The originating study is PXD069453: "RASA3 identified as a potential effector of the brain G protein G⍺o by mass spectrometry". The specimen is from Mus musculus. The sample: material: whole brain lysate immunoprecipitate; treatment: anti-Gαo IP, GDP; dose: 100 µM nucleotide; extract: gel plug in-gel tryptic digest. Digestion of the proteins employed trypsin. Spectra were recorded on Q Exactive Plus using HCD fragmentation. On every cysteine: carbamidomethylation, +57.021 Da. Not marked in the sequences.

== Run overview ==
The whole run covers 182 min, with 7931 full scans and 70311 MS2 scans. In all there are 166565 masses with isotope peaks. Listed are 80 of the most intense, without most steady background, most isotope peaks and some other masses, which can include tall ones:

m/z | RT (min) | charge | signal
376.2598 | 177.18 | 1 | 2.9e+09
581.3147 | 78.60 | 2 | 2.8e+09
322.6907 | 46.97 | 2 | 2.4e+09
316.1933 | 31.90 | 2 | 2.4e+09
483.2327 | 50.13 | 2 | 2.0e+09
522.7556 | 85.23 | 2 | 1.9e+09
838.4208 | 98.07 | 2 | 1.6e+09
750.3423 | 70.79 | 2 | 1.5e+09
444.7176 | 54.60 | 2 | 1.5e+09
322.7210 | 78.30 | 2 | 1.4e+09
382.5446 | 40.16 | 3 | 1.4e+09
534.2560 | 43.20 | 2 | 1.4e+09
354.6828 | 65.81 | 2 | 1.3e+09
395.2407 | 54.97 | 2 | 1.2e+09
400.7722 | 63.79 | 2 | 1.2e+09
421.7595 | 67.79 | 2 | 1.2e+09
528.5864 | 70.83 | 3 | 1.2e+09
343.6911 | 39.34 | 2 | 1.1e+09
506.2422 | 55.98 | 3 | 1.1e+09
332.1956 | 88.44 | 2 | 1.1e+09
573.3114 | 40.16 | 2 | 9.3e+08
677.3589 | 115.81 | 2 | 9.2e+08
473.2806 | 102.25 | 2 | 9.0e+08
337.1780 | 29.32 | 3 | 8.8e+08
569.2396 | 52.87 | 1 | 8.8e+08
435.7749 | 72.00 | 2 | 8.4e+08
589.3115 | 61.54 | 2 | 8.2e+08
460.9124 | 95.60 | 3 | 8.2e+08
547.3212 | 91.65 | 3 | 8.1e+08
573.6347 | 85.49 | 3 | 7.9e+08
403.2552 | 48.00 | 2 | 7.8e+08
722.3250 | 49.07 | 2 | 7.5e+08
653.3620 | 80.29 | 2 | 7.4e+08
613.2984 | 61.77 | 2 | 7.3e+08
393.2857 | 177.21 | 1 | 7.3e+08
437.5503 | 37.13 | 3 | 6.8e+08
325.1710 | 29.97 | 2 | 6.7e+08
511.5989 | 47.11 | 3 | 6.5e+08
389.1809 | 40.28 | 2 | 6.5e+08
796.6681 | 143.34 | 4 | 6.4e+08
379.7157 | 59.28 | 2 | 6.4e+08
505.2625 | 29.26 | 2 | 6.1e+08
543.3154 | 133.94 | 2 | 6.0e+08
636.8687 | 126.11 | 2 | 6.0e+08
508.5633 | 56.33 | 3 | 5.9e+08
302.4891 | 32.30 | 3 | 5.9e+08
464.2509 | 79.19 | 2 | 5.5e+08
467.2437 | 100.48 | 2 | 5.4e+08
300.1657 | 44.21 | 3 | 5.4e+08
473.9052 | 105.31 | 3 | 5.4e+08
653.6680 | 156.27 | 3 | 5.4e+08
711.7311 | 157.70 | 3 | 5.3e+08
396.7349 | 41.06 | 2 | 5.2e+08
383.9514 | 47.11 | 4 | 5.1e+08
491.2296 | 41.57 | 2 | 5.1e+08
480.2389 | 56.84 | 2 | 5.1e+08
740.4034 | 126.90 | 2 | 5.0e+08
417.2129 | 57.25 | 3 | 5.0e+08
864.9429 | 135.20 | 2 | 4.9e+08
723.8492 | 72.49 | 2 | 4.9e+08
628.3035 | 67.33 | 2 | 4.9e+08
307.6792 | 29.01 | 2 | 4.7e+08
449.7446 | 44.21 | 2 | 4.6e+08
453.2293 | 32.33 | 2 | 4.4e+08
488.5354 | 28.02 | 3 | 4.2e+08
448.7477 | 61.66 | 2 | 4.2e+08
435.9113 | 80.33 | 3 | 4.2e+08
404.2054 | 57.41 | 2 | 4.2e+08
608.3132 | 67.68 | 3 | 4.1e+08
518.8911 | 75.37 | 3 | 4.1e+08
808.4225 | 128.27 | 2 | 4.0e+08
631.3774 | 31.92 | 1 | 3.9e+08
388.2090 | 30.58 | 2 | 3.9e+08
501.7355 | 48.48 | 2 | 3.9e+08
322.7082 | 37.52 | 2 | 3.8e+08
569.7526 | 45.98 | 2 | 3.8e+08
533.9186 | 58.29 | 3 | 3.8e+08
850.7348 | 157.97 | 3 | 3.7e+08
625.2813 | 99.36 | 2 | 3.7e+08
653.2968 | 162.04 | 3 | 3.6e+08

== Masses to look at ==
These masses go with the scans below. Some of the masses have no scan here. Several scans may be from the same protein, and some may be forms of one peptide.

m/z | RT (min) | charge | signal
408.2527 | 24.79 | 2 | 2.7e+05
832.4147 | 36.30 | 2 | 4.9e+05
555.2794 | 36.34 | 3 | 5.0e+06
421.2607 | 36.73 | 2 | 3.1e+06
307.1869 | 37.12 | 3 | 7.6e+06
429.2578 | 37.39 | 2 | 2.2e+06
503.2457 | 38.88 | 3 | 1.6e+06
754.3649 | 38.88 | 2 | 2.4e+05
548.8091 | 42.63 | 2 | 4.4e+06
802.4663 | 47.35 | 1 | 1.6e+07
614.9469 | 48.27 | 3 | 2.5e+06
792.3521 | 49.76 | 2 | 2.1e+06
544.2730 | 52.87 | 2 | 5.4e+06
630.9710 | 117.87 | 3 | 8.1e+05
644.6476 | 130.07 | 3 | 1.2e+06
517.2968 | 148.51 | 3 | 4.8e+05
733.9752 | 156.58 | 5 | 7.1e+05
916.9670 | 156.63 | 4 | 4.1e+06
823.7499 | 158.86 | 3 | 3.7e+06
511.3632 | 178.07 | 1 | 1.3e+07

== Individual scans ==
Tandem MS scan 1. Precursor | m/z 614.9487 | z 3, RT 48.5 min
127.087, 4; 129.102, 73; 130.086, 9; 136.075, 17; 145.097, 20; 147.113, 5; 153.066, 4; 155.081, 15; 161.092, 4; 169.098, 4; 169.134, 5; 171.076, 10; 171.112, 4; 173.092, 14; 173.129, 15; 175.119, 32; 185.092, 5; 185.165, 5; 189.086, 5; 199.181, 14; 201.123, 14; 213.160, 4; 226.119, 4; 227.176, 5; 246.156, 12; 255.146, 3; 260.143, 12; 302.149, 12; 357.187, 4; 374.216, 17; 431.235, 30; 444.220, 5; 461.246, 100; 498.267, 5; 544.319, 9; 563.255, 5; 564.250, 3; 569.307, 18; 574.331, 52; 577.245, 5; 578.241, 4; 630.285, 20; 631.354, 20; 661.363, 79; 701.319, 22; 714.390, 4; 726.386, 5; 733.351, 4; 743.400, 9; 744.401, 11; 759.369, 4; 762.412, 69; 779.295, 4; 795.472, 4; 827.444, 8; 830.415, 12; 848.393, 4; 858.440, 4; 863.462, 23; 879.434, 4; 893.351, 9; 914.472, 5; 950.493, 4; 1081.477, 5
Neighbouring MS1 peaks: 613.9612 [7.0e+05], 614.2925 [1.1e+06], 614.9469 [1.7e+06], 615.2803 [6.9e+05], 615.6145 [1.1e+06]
Call: MKEGMSN(deam)NSTTSISQAR
Match confidence: 65%
Other contenders: MKEGMSNN(deam)STTSISQAR (prob. 30%)
Protein: Guanine nucleotide-binding protein G(I)/G(S)/G(O) subunit gamma-4 (Gng4, P50153)
Labelled peaks for the leading candidate:
m/z 161.092: internal ST-CO
m/z 171.076: internal ST-H2O
m/z 173.129: internal SI-CO
m/z 175.119: y1
m/z 189.086: internal ST
m/z 201.123: internal SI
m/z 246.156: y2
m/z 260.143: b2
m/z 357.187: y3-NH3
m/z 374.216: y3
m/z 444.220: y4-NH3
m/z 461.246: y4
m/z 574.331: y5
m/z 577.245: b5
m/z 661.363: y6
m/z 744.401: y7-H2O
m/z 762.412: y7
m/z 863.462: y8
m/z 893.351: b8
m/z 950.493: y9

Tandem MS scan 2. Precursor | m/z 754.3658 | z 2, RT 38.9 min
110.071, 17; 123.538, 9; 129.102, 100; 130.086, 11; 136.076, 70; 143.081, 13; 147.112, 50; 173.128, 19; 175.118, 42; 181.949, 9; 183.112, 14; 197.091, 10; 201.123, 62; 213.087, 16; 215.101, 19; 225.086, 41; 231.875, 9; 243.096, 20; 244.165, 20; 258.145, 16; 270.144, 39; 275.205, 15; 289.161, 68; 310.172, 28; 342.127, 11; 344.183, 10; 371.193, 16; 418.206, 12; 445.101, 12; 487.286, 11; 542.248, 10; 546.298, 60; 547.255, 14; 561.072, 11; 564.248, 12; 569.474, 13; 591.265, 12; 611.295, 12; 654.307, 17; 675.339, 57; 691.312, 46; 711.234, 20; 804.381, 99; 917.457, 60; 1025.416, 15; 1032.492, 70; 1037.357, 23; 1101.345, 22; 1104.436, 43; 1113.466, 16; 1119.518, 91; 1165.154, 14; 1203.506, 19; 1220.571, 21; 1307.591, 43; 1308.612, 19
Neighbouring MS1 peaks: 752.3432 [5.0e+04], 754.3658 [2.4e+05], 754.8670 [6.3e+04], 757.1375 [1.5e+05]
Call: LSSTSDIEEKENR
Match confidence: 99%
Protein: Protein phosphatase 1 regulatory subunit 12B (Ppp1r12b, Q8BG95)
Labelled peaks:
m/z 173.128: a2
m/z 175.118: y1
m/z 183.112: b2-H2O
m/z 201.123: b2
m/z 258.145: internal EK
m/z 270.144: b3-H2O
m/z 289.161: y2
m/z 371.193: b4-H2O
m/z 418.206: y3
m/z 546.298: y4
m/z 591.265: b6
m/z 654.307: y11^2+
m/z 675.339: y5
m/z 804.381: y6
m/z 917.457: y7
m/z 1032.492: y8
m/z 1119.518: y9
m/z 1220.571: y10
m/z 1307.591: y11

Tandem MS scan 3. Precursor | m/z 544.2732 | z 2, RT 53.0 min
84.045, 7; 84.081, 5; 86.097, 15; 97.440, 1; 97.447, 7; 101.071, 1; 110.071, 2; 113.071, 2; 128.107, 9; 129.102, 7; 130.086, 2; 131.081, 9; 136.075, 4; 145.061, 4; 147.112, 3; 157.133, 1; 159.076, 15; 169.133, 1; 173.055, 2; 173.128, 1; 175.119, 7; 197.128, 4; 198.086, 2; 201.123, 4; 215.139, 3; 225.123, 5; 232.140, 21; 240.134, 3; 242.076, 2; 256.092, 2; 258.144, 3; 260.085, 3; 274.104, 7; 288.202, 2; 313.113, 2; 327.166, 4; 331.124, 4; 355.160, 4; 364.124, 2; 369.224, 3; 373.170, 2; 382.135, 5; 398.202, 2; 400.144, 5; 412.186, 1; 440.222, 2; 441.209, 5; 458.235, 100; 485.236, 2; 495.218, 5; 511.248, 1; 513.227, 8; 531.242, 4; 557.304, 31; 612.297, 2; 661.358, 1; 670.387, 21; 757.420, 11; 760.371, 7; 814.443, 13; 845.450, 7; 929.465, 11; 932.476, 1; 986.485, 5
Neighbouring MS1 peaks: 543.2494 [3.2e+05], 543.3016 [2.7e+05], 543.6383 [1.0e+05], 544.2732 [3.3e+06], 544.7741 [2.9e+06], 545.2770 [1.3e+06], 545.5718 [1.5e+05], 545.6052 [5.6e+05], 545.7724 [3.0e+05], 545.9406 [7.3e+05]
Call: TGN(deam)GSLVPEGR
Match confidence: 99%
Protein: calcium/calmodulin-dependent protein kinase (Camk2g, A0A2I3BQP6)
Labelled peaks:
m/z 84.045: imm. E-H2O
m/z 86.097: imm. L/I
m/z 131.081: a2
m/z 145.061: internal GS
m/z 159.076: b2
m/z 169.133: internal VP-CO
m/z 173.055: internal GN(deam)
m/z 173.128: internal SL-CO
m/z 175.119: y1
m/z 197.128: internal VP
m/z 201.123: internal SL
m/z 232.140: y2
m/z 240.134: internal GSL-H2O
m/z 242.076: internal N(deam)GS-H2O
m/z 256.092: b3-H2O
m/z 258.144: internal GSL
m/z 260.085: internal N(deam)GS
m/z 274.104: b3
m/z 313.113: b4-H2O
m/z 331.124: b4
m/z 373.170: internal N(deam)GSL
m/z 400.144: b5-H2O
m/z 440.222: y4-H2O
m/z 441.209: y4-NH3
m/z 458.235: y4
m/z 485.236: y10-NH3^2+
m/z 513.227: b6-H2O
m/z 531.242: b6
m/z 557.304: y5
m/z 612.297: b7-H2O
m/z 670.387: y6
m/z 757.420: y7
m/z 814.443: y8
m/z 929.465: y9
m/z 986.485: y10

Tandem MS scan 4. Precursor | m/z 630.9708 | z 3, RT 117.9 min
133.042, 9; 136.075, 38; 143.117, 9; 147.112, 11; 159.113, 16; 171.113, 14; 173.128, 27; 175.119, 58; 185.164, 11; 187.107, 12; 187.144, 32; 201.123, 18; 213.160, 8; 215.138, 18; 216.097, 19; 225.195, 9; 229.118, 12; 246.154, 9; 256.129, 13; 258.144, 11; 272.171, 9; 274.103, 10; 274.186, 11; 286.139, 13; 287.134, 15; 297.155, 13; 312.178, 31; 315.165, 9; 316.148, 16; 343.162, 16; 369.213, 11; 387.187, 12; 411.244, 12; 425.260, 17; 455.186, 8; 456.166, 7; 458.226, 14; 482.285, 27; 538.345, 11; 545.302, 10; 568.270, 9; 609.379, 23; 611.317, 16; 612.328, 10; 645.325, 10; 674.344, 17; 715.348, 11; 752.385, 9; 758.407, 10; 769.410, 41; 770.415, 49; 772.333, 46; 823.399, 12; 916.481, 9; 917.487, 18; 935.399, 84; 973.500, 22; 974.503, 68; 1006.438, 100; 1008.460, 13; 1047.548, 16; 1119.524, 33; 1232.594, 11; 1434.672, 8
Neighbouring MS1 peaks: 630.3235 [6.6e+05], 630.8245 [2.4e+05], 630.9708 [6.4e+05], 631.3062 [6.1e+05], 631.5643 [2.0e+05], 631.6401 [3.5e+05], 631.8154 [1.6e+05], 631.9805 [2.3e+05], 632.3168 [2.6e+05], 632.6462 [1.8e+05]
Call: not identified

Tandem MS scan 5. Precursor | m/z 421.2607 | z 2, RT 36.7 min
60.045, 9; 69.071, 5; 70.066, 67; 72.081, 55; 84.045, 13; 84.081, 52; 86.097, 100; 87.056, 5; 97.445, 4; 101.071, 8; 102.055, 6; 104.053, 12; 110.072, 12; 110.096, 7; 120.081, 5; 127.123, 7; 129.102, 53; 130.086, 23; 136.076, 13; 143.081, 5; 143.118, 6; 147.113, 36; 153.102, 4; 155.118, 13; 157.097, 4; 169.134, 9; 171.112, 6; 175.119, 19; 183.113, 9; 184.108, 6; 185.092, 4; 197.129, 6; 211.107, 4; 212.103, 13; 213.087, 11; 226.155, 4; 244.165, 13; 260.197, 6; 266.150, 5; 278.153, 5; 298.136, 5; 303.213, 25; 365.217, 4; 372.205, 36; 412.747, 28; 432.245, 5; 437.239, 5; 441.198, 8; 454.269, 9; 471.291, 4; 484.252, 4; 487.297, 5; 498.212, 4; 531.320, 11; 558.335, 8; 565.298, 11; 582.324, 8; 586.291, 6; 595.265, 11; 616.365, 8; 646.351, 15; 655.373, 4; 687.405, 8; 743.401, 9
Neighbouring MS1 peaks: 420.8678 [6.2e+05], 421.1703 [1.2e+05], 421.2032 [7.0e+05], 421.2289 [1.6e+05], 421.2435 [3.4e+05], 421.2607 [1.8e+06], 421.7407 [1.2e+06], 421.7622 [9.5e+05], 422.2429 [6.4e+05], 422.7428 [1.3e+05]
Call: (+26)-KAVEQLK
Match confidence: 90%
Protein: Guanine nucleotide-binding protein G(I)/G(S)/G(O) subunit gamma-4 (Gng4, P50153)
Labelled peaks:
m/z 72.081: imm. V
m/z 84.045: imm. E-H2O
m/z 84.081: imm. K-NH3
m/z 86.097: imm. L/I
m/z 101.071: imm. Q
m/z 102.055: imm. E
m/z 127.123: a1
m/z 129.102: y1-H2O
m/z 130.086: y1-NH3
m/z 147.113: y1
m/z 155.118: b1
m/z 226.155: b2
m/z 260.197: y2
m/z 412.747: parent-NH3^2+
m/z 437.239: b4-NH3
m/z 454.269: b4
m/z 565.298: b5-NH3
m/z 582.324: b5
m/z 616.365: y5
m/z 687.405: y6

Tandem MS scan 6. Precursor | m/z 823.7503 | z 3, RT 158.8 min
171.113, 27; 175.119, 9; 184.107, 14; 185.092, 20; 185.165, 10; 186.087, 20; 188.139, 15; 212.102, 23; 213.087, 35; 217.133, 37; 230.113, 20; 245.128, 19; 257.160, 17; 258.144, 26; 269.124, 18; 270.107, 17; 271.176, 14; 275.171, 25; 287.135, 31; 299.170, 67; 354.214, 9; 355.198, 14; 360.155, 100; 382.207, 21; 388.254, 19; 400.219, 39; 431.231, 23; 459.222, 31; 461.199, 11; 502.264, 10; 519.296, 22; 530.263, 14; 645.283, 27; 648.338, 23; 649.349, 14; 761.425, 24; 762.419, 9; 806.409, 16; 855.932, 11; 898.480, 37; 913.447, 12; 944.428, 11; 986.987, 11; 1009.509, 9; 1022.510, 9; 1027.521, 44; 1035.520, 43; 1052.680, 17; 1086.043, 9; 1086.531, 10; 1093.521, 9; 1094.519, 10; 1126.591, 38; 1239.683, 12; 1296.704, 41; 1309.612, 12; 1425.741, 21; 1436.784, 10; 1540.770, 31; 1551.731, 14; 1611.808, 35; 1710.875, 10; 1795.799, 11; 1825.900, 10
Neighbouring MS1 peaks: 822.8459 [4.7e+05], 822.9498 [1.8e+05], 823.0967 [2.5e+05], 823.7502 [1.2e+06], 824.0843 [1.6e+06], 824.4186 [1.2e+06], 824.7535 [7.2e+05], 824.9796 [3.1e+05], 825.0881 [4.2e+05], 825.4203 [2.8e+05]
Call: LGQTPFDVADEGLVEHLEMLQK
Match confidence: 99%
Protein: Protein phosphatase 1 regulatory subunit 12B (Ppp1r12b, Q8BG95)
Labelled peaks:
m/z 171.113: b2
m/z 186.087: internal GQ
m/z 212.102: internal QT-H2O
m/z 217.133: internal PF-CO
m/z 230.113: internal QT
m/z 245.128: internal PF
m/z 257.160: y2-H2O
m/z 258.144: y2-NH3
m/z 269.124: internal GQT-H2O
m/z 271.176: a3
m/z 275.171: y2
m/z 287.135: internal GQT
m/z 299.170: b3
m/z 360.155: internal PFD
m/z 382.207: b4-H2O
m/z 388.254: y3
m/z 400.219: b4
m/z 459.222: internal PFDV
m/z 461.199: internal TPFD
m/z 502.264: y4-NH3
m/z 519.296: y4
m/z 530.263: internal PFDVA
m/z 645.283: internal PFDVAD
m/z 648.338: y5
m/z 761.425: y6
m/z 806.409: y14^2+
m/z 855.932: y15^2+
m/z 898.480: y7
m/z 913.447: y16^2+
m/z 986.987: y17^2+
m/z 1009.509: y8-H2O
m/z 1027.521: y8
m/z 1035.520: y18^2+
m/z 1086.043: y19^2+
m/z 1126.591: y9
m/z 1239.683: y10
m/z 1296.704: y11
m/z 1425.741: y12
m/z 1540.770: y13
m/z 1611.808: y14
m/z 1710.875: y15
m/z 1825.900: y16

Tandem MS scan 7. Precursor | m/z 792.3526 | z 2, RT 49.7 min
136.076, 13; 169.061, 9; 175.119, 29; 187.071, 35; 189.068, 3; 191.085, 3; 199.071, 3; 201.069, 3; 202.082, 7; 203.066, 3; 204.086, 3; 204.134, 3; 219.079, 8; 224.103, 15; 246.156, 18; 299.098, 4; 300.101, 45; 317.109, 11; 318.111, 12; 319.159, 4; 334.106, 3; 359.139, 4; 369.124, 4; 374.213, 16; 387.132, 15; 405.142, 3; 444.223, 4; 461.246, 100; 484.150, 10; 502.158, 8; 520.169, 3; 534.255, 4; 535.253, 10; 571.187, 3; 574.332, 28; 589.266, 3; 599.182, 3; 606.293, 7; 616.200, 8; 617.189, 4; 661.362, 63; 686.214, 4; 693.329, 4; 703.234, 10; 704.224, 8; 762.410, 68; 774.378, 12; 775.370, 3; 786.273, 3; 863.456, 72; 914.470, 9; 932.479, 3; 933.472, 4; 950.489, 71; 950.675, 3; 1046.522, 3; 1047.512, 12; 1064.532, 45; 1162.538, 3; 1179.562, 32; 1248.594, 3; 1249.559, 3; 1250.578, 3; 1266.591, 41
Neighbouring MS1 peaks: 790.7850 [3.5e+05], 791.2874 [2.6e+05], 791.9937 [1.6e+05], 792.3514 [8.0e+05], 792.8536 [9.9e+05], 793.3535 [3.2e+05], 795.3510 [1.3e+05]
Call: EGMSN(deam)NSTTSISQAR
Match confidence: 99%
Protein: Guanine nucleotide-binding protein G(I)/G(S)/G(O) subunit gamma-4 (Gng4, P50153)
Labelled peaks:
m/z 169.061: b2-H2O
m/z 175.119: y1
m/z 187.071: b2
m/z 189.068: internal GM
m/z 191.085: internal MS-CO
m/z 201.069: internal MS-H2O
m/z 202.082: internal NS
m/z 203.066: internal SN(deam)
m/z 219.079: internal MS
m/z 246.156: y2
m/z 299.098: internal SN(deam)N-H2O
m/z 300.101: b3-H2O
m/z 317.109: internal SN(deam)N
m/z 318.111: b3
m/z 334.106: internal MSN(deam)
m/z 374.213: y3
m/z 387.132: b4-H2O
m/z 405.142: b4
m/z 444.223: y4-NH3
m/z 461.246: y4
m/z 502.158: b5-H2O
m/z 520.169: b5
m/z 574.332: y5
m/z 616.200: b6-H2O
m/z 617.189: b6-NH3
m/z 661.362: y6
m/z 703.234: b7-H2O
m/z 704.224: b7-NH3
m/z 762.410: y7
m/z 863.456: y8
m/z 932.479: y9-H2O
m/z 950.489: y9
m/z 1046.522: y10-H2O
m/z 1047.512: y10-NH3
m/z 1064.532: y10
m/z 1162.538: y11-NH3
m/z 1179.562: y11
m/z 1249.559: y12-NH3
m/z 1266.591: y12

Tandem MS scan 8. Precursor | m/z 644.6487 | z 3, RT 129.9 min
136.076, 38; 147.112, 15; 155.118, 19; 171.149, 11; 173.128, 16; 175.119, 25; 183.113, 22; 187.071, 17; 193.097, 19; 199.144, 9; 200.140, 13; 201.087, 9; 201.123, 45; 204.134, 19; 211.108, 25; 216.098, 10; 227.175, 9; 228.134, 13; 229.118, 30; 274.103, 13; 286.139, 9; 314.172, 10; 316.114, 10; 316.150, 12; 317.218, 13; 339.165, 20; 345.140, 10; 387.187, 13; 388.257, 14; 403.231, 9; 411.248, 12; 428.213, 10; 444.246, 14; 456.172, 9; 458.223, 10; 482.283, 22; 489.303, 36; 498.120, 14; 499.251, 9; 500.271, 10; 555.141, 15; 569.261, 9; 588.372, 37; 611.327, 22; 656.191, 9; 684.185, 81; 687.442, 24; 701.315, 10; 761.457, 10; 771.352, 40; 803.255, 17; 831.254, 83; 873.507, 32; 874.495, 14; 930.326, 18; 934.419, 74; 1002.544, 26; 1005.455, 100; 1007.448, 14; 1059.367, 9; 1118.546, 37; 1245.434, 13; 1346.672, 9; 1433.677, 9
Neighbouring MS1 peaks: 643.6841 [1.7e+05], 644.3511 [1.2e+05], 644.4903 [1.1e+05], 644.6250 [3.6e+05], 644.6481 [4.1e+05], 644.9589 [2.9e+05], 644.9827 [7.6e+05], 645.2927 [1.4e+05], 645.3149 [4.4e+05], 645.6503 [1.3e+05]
Call: (ac)-VSQAASDLLAYCEAHVR
Match confidence: 85%
Other contenders: none of these (prob. 15%)
Protein: Guanine nucleotide-binding protein G(I)/G(S)/G(O) subunit gamma-4 (Gng4, P50153)
Labelled peaks:
m/z 136.076: imm. Y
m/z 175.119: y1
m/z 201.087: internal EA
m/z 201.123: a2
m/z 211.108: b2-H2O
m/z 216.098: internal SQ
m/z 227.175: internal LL
m/z 229.118: b2
m/z 274.103: internal ASD
m/z 316.150: internal SDL
m/z 339.165: b3-H2O
m/z 345.140: internal AASD
m/z 387.187: internal ASDL
m/z 411.248: y3
m/z 428.213: b4
m/z 482.283: y4
m/z 499.251: b5
m/z 569.261: b6-NH3
m/z 611.327: y5
m/z 701.315: b7
m/z 771.352: y6
m/z 934.419: y7
m/z 1005.455: y8
m/z 1118.546: y9
m/z 1346.672: y11
m/z 1433.677: y12

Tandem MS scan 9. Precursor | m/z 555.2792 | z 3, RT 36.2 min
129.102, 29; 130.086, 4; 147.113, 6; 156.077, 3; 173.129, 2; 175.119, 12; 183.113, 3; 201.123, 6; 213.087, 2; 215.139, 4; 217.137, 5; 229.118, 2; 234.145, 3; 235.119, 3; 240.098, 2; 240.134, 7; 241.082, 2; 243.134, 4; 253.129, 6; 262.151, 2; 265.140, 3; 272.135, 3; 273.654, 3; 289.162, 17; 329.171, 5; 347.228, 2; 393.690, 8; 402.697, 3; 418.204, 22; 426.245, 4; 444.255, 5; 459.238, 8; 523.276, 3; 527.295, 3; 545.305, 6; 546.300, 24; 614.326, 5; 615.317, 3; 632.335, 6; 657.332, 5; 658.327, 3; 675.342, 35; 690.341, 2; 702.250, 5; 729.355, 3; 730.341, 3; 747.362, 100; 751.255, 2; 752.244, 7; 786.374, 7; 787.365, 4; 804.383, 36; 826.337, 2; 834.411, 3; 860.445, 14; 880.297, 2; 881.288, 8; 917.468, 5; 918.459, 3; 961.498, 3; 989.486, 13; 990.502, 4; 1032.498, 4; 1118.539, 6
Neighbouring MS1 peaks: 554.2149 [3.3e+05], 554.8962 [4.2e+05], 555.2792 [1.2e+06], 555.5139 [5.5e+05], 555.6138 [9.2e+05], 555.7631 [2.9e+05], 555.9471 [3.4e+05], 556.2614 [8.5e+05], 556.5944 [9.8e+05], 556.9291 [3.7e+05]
Relative to scan 2, this peptide measures about 156.10 Da heavier. Recurring here: that scan's y1, y2, y3, y4, y5, y6, y7 and y8. Shifted by that mass: scan 2's b6 to 747.362 (b7 here).
Call: RLSSTSDIEEKENR
Match confidence: 99%
Protein: Protein phosphatase 1 regulatory subunit 12B (Ppp1r12b, Q8BG95)
Labelled peaks:
m/z 173.129: internal LS-CO
m/z 175.119: y1
m/z 183.113: internal LS-H2O
m/z 201.123: internal LS
m/z 215.139: internal IE-CO
m/z 229.118: internal DI
m/z 243.134: internal IE
m/z 265.140: y4-NH3^2+
m/z 272.135: y2-NH3
m/z 273.654: y4^2+
m/z 289.162: y2
m/z 329.171: y5-H2O^2+
m/z 393.690: y6-H2O^2+
m/z 402.697: y6^2+
m/z 418.204: y3
m/z 426.245: b4-H2O
m/z 444.255: b4
m/z 459.238: y7^2+
m/z 527.295: b5-H2O
m/z 545.305: b5
m/z 546.300: y4
m/z 614.326: b6-H2O
m/z 632.335: b6
m/z 657.332: y5-H2O
m/z 675.342: y5
m/z 729.355: b7-H2O
m/z 730.341: b7-NH3
m/z 747.362: b7
m/z 786.374: y6-H2O
m/z 787.365: y6-NH3
m/z 804.383: y6
m/z 860.445: b8
m/z 917.468: y7
m/z 961.498: a9
m/z 989.486: b9
m/z 1032.498: y8
m/z 1118.539: b10

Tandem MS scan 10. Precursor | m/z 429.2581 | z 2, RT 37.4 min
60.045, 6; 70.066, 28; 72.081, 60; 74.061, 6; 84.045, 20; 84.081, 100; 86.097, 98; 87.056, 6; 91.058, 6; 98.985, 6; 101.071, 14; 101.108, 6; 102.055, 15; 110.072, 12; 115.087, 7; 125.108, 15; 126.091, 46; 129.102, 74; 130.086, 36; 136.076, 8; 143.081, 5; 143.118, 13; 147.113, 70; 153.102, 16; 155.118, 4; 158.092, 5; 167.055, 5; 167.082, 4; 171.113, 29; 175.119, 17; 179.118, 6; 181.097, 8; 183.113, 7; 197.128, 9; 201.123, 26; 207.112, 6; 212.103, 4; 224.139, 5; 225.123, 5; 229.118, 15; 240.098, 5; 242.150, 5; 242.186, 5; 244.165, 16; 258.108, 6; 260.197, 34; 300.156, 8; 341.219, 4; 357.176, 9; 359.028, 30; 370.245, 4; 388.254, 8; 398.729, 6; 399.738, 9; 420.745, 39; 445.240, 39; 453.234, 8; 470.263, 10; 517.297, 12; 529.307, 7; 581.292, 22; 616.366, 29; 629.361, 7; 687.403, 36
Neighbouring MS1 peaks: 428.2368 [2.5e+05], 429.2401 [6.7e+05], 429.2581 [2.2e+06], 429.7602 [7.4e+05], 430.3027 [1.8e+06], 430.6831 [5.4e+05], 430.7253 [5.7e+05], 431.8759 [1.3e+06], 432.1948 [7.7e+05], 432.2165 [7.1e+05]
Relative to scan 5, the neutral mass is about 15.99 Da heavier. Shared peaks include that scan's y1, y2, y5 and y6. Moved by the same mass: that scan's b1 to 171.113, b2 to 242.150, b4 to 470.263.
Call: (ac)-KAVEQLK
Match confidence: 90%
Protein: Guanine nucleotide-binding protein G(I)/G(S)/G(O) subunit gamma-4 (Gng4, P50153)
Labelled peaks:
m/z 72.081: imm. V
m/z 84.045: imm. E-H2O
m/z 84.081: imm. K-NH3
m/z 86.097: imm. L/I
m/z 101.071: imm. Q
m/z 101.108: imm. K
m/z 102.055: imm. E
m/z 129.102: y1-H2O
m/z 130.086: y1-NH3
m/z 143.118: a1
m/z 147.113: y1
m/z 171.113: b1
m/z 201.123: internal VE-CO
m/z 224.139: b2-H2O
m/z 225.123: b2-NH3
m/z 229.118: internal VE
m/z 240.098: internal EQ-H2O
m/z 242.150: b2
m/z 242.186: y2-H2O
m/z 258.108: internal EQ
m/z 260.197: y2
m/z 300.156: internal AVE
m/z 341.219: b3
m/z 357.176: internal VEQ
m/z 370.245: y3-H2O
m/z 388.254: y3
m/z 420.745: parent-NH3^2+
m/z 453.234: b4-NH3
m/z 470.263: b4
m/z 517.297: y4
m/z 581.292: b5-NH3
m/z 616.366: y5
m/z 687.403: y6

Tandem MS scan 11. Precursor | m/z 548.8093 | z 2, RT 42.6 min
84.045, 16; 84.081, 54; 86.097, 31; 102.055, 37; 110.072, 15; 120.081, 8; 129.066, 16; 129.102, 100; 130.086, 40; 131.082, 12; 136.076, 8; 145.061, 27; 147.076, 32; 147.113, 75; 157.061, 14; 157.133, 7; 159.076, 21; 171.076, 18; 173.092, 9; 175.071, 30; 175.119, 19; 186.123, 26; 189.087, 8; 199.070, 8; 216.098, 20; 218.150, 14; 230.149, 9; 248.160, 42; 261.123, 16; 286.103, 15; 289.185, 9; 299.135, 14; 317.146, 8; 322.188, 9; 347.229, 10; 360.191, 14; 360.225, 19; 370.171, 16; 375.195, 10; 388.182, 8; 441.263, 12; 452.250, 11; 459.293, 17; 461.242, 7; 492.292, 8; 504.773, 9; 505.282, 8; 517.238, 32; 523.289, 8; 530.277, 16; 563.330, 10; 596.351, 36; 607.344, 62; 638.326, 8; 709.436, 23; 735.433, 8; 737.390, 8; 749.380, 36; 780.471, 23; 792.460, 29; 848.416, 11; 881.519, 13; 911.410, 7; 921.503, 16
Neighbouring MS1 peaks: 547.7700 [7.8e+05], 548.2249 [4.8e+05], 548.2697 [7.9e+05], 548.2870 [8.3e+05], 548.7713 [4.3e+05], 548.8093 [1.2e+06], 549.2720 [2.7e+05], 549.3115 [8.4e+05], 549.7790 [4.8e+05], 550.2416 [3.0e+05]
Call: SGATALHVAAAK
Match confidence: 99%
Protein: Protein phosphatase 1 regulatory subunit 12B (Ppp1r12b, Q8BG95)
Labelled peaks:
m/z 84.081: imm. K-NH3
m/z 86.097: imm. L/I
m/z 110.072: imm. H
m/z 129.102: y1-H2O
m/z 130.086: y1-NH3
m/z 145.061: b2
m/z 147.113: y1
m/z 216.098: b3
m/z 218.150: y2
m/z 289.185: y3
m/z 299.135: b4-H2O
m/z 317.146: b4
m/z 322.188: internal ALH
m/z 360.191: b8-H2O^2+
m/z 360.225: y4
m/z 370.171: b5-H2O
m/z 388.182: b5
m/z 441.263: y9^2+
m/z 459.293: y5
m/z 596.351: y6
m/z 638.326: b7
m/z 709.436: y7
m/z 737.390: b8
m/z 780.471: y8
m/z 881.519: y9

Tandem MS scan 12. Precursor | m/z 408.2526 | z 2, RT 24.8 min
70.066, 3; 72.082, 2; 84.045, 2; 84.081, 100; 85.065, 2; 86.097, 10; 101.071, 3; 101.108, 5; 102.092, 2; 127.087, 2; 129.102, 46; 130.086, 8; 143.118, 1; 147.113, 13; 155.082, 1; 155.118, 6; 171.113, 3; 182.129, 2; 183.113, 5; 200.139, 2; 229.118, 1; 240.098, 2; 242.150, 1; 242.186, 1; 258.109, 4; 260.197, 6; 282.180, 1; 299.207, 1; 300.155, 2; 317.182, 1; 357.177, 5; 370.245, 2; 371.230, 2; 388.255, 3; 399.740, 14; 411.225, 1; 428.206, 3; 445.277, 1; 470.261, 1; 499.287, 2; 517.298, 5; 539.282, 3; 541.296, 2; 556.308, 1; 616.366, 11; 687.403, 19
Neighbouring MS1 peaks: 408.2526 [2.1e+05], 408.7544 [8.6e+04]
Against scan 5, this peptide measures about 26.02 Da lighter. Shared peaks include that scan's y1, y2, y5 and y6. Shifted by that mass: scan 5's b2 to 200.139, b5 to 556.308.
Call: KAVEQLK
Match confidence: 99%
Protein: Guanine nucleotide-binding protein G(I)/G(S)/G(O) subunit gamma-4 (Gng4, P50153)
Labelled peaks:
m/z 72.082: imm. V
m/z 84.045: imm. E-H2O
m/z 84.081: imm. K-NH3
m/z 86.097: imm. L/I
m/z 101.071: imm. Q
m/z 101.108: a1
m/z 129.102: y1-H2O
m/z 130.086: y1-NH3
m/z 147.113: y1
m/z 182.129: b2-H2O
m/z 183.113: b2-NH3
m/z 200.139: b2
m/z 242.186: y2-H2O
m/z 260.197: y2
m/z 282.180: b3-NH3
m/z 299.207: b3
m/z 300.155: internal AVE
m/z 357.177: internal VEQ
m/z 370.245: y3-H2O
m/z 371.230: y3-NH3
m/z 388.255: y3
m/z 399.740: parent-NH3^2+
m/z 411.225: b4-NH3
m/z 470.261: internal VEQL
m/z 499.287: y4-H2O
m/z 517.298: y4
m/z 539.282: b5-NH3
m/z 556.308: b5
m/z 616.366: y5
m/z 687.403: y6

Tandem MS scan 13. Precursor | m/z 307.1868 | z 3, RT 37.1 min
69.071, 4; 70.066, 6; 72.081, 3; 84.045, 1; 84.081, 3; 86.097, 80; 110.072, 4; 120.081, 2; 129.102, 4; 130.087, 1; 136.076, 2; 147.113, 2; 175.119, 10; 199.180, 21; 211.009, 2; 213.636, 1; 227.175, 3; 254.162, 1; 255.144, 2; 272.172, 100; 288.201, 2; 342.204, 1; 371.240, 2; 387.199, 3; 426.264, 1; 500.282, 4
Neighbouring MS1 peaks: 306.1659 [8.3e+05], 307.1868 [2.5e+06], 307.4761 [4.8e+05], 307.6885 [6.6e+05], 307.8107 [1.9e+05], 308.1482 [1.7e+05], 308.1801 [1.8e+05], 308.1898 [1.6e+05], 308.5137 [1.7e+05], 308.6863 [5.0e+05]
Call: LLNHAVPR
Match confidence: 95%
Protein: Nucleic acid dioxygenase ALKBH1 (Alkbh1, P0CB42)
Labelled peaks:
m/z 70.066: imm. P
m/z 72.081: imm. V
m/z 86.097: imm. L/I
m/z 110.072: imm. H
m/z 175.119: y1
m/z 199.180: a2
m/z 227.175: b2
m/z 254.162: y2-H2O
m/z 255.144: y2-NH3
m/z 272.172: y2
m/z 371.240: y3

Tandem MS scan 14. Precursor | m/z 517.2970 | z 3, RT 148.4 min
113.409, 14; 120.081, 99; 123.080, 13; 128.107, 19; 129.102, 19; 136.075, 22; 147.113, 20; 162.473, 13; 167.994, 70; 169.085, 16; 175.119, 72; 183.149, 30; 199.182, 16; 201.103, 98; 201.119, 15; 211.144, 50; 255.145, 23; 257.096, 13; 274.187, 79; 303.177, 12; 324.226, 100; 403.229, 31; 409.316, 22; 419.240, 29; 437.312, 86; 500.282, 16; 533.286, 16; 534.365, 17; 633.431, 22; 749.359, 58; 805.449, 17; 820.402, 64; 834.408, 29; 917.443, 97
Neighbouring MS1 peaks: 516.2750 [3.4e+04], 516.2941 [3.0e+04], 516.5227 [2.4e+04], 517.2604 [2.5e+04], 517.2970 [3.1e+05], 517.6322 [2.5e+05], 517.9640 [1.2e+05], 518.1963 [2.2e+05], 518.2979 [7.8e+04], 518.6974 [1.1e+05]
Call: PLIIPVPASENPFR
Match confidence: 99%
Protein: Guanine nucleotide-binding protein G(I)/G(S)/G(O) subunit gamma-4 (Gng4, P50153)
Labelled peaks:
m/z 120.081: imm. F
m/z 175.119: y1
m/z 183.149: a2
m/z 211.144: b2
m/z 324.226: b3
m/z 409.316: a4
m/z 419.240: y3
m/z 437.312: b4
m/z 533.286: y4
m/z 534.365: b5
m/z 633.431: b6
m/z 749.359: y6
m/z 820.402: y7
m/z 917.443: y8

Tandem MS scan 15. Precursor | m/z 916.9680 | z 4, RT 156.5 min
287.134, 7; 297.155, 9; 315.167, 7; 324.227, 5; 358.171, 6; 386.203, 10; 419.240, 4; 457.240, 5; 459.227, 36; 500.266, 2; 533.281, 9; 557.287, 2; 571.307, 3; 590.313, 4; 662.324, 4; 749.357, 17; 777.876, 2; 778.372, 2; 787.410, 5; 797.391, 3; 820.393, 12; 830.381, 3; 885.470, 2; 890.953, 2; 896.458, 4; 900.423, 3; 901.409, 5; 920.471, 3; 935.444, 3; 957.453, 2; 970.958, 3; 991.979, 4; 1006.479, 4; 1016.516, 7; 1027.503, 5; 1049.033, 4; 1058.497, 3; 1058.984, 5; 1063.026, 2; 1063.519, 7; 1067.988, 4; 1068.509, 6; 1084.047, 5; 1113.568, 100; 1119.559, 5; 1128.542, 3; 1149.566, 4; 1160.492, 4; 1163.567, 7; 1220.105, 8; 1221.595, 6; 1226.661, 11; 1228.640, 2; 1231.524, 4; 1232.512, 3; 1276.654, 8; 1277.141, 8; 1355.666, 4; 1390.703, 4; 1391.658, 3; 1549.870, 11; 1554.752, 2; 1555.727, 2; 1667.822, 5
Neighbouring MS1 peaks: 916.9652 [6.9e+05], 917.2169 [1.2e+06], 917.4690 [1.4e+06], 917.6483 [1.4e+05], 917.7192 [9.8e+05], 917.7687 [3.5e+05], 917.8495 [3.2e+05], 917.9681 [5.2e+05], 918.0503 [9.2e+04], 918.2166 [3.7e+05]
Against scan 14, the neutral mass is about 2114.97 Da heavier. Recurring here: that scan's y3, y4, y6 and y7.
Call: VSQAASDLLAYCEAHVREDPLIIPVPASENPFR
Match confidence: 99%
Protein: Guanine nucleotide-binding protein G(I)/G(S)/G(O) subunit gamma-4 (Gng4, P50153)
Labelled peaks:
m/z 287.134: internal SQA
m/z 297.155: b3-H2O
m/z 315.167: b3
m/z 324.227: internal PLI
m/z 358.171: internal SQAA
m/z 386.203: b4
m/z 419.240: y3
m/z 457.240: b5
m/z 459.227: y8^2+
m/z 533.281: y4
m/z 557.287: y10^2+
m/z 662.324: y5
m/z 749.357: y6
m/z 820.393: y7
m/z 885.470: b9
m/z 900.423: y8-NH3
m/z 991.979: b18-H2O^2+
m/z 1016.516: y9
m/z 1058.497: b19^2+
m/z 1113.568: y10
m/z 1119.559: b11
m/z 1163.567: b21^2+
m/z 1220.105: b22^2+
m/z 1226.661: y11
m/z 1276.654: b23^2+
m/z 1390.703: y24^2+
m/z 1549.870: y14

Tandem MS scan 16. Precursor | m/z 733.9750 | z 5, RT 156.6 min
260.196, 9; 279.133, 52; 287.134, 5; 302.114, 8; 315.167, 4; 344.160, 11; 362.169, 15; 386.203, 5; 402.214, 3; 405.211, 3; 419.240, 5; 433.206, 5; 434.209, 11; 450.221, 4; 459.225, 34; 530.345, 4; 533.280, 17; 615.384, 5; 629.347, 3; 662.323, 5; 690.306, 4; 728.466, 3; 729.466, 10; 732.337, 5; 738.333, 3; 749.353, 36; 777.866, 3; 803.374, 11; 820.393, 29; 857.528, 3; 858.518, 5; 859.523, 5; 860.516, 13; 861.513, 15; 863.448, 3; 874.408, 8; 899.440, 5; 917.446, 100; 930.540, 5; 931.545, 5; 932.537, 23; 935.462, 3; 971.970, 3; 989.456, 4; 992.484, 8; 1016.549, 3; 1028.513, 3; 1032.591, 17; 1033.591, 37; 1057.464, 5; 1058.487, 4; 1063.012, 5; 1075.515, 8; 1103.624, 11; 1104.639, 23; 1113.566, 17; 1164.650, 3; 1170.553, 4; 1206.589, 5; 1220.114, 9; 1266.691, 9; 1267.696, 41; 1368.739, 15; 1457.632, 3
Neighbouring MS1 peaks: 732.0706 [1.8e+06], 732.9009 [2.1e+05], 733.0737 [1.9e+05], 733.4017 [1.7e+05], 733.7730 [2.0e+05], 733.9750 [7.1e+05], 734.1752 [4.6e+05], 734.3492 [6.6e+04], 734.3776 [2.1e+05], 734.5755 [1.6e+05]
Call: VSQAASDLLAYCEAHVREDPLIIPVPASENPFR as its M+1 isotope
Match confidence: 90%
Protein: Guanine nucleotide-binding protein G(I)/G(S)/G(O) subunit gamma-4 (Gng4, P50153)
Labelled peaks:
m/z 287.134: internal SQA
m/z 315.167: b3
m/z 386.203: b4
m/z 402.214: y3-NH3
m/z 419.240: y3
m/z 450.221: y8-H2O^2+
m/z 459.225: y8^2+
m/z 533.280: y4
m/z 662.323: y5
m/z 732.337: y6-NH3
m/z 749.353: y6
m/z 803.374: y7-NH3
m/z 820.393: y7
m/z 899.440: y8-H2O
m/z 917.446: y8
m/z 1016.549: y18-NH3^2+
m/z 1058.487: b19^2+
m/z 1113.566: y10
m/z 1220.114: b22^2+

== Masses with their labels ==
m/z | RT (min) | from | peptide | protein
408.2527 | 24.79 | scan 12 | KAVEQLK | Gng4
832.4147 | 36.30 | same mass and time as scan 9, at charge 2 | RLSSTSDIEEKENR | Ppp1r12b
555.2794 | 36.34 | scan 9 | RLSSTSDIEEKENR | Ppp1r12b
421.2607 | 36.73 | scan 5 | (+26)-KAVEQLK | Gng4
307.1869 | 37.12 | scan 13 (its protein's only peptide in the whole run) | LLNHAVPR | Alkbh1 (rests on one peptide)
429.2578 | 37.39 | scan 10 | (ac)-KAVEQLK | Gng4
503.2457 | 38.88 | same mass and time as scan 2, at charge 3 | LSSTSDIEEKENR | Ppp1r12b
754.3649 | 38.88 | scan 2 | LSSTSDIEEKENR | Ppp1r12b
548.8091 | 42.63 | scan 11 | SGATALHVAAAK | Ppp1r12b
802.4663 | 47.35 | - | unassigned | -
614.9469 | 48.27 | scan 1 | MKEGMSN(deam)NSTTSISQAR (site uncertain) | Gng4
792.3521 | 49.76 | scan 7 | EGMSN(deam)NSTTSISQAR | Gng4
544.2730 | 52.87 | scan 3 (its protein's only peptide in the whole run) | TGN(deam)GSLVPEGR | Camk2g (rests on one peptide)
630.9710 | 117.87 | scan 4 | unassigned | -
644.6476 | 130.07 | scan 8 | (ac)-VSQAASDLLAYCEAHVR | Gng4
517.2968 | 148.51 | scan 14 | PLIIPVPASENPFR | Gng4
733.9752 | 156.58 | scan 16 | VSQAASDLLAYCEAHVREDPLIIPVPASENPFR as its M+1 isotope | Gng4
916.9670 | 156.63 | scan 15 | VSQAASDLLAYCEAHVREDPLIIPVPASENPFR | Gng4
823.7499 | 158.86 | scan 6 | LGQTPFDVADEGLVEHLEMLQK | Ppp1r12b
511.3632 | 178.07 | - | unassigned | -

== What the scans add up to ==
- Scans 1, 5, 7, 8, 10, 12, 14, 15 and 16: 6 peptides of Guanine nucleotide-binding protein G(I)/G(S)/G(O) subunit gamma-4 (Gng4, P50153). These scans cover residues 1-24 and 34-66 of its 75 residues.
- Scans 2, 6, 9 and 11: 4 peptides of Protein phosphatase 1 regulatory subunit 12B (Ppp1r12b, Q8BG95). These scans cover residues 216-227, 282-303 and 500-513 of its 976 residues.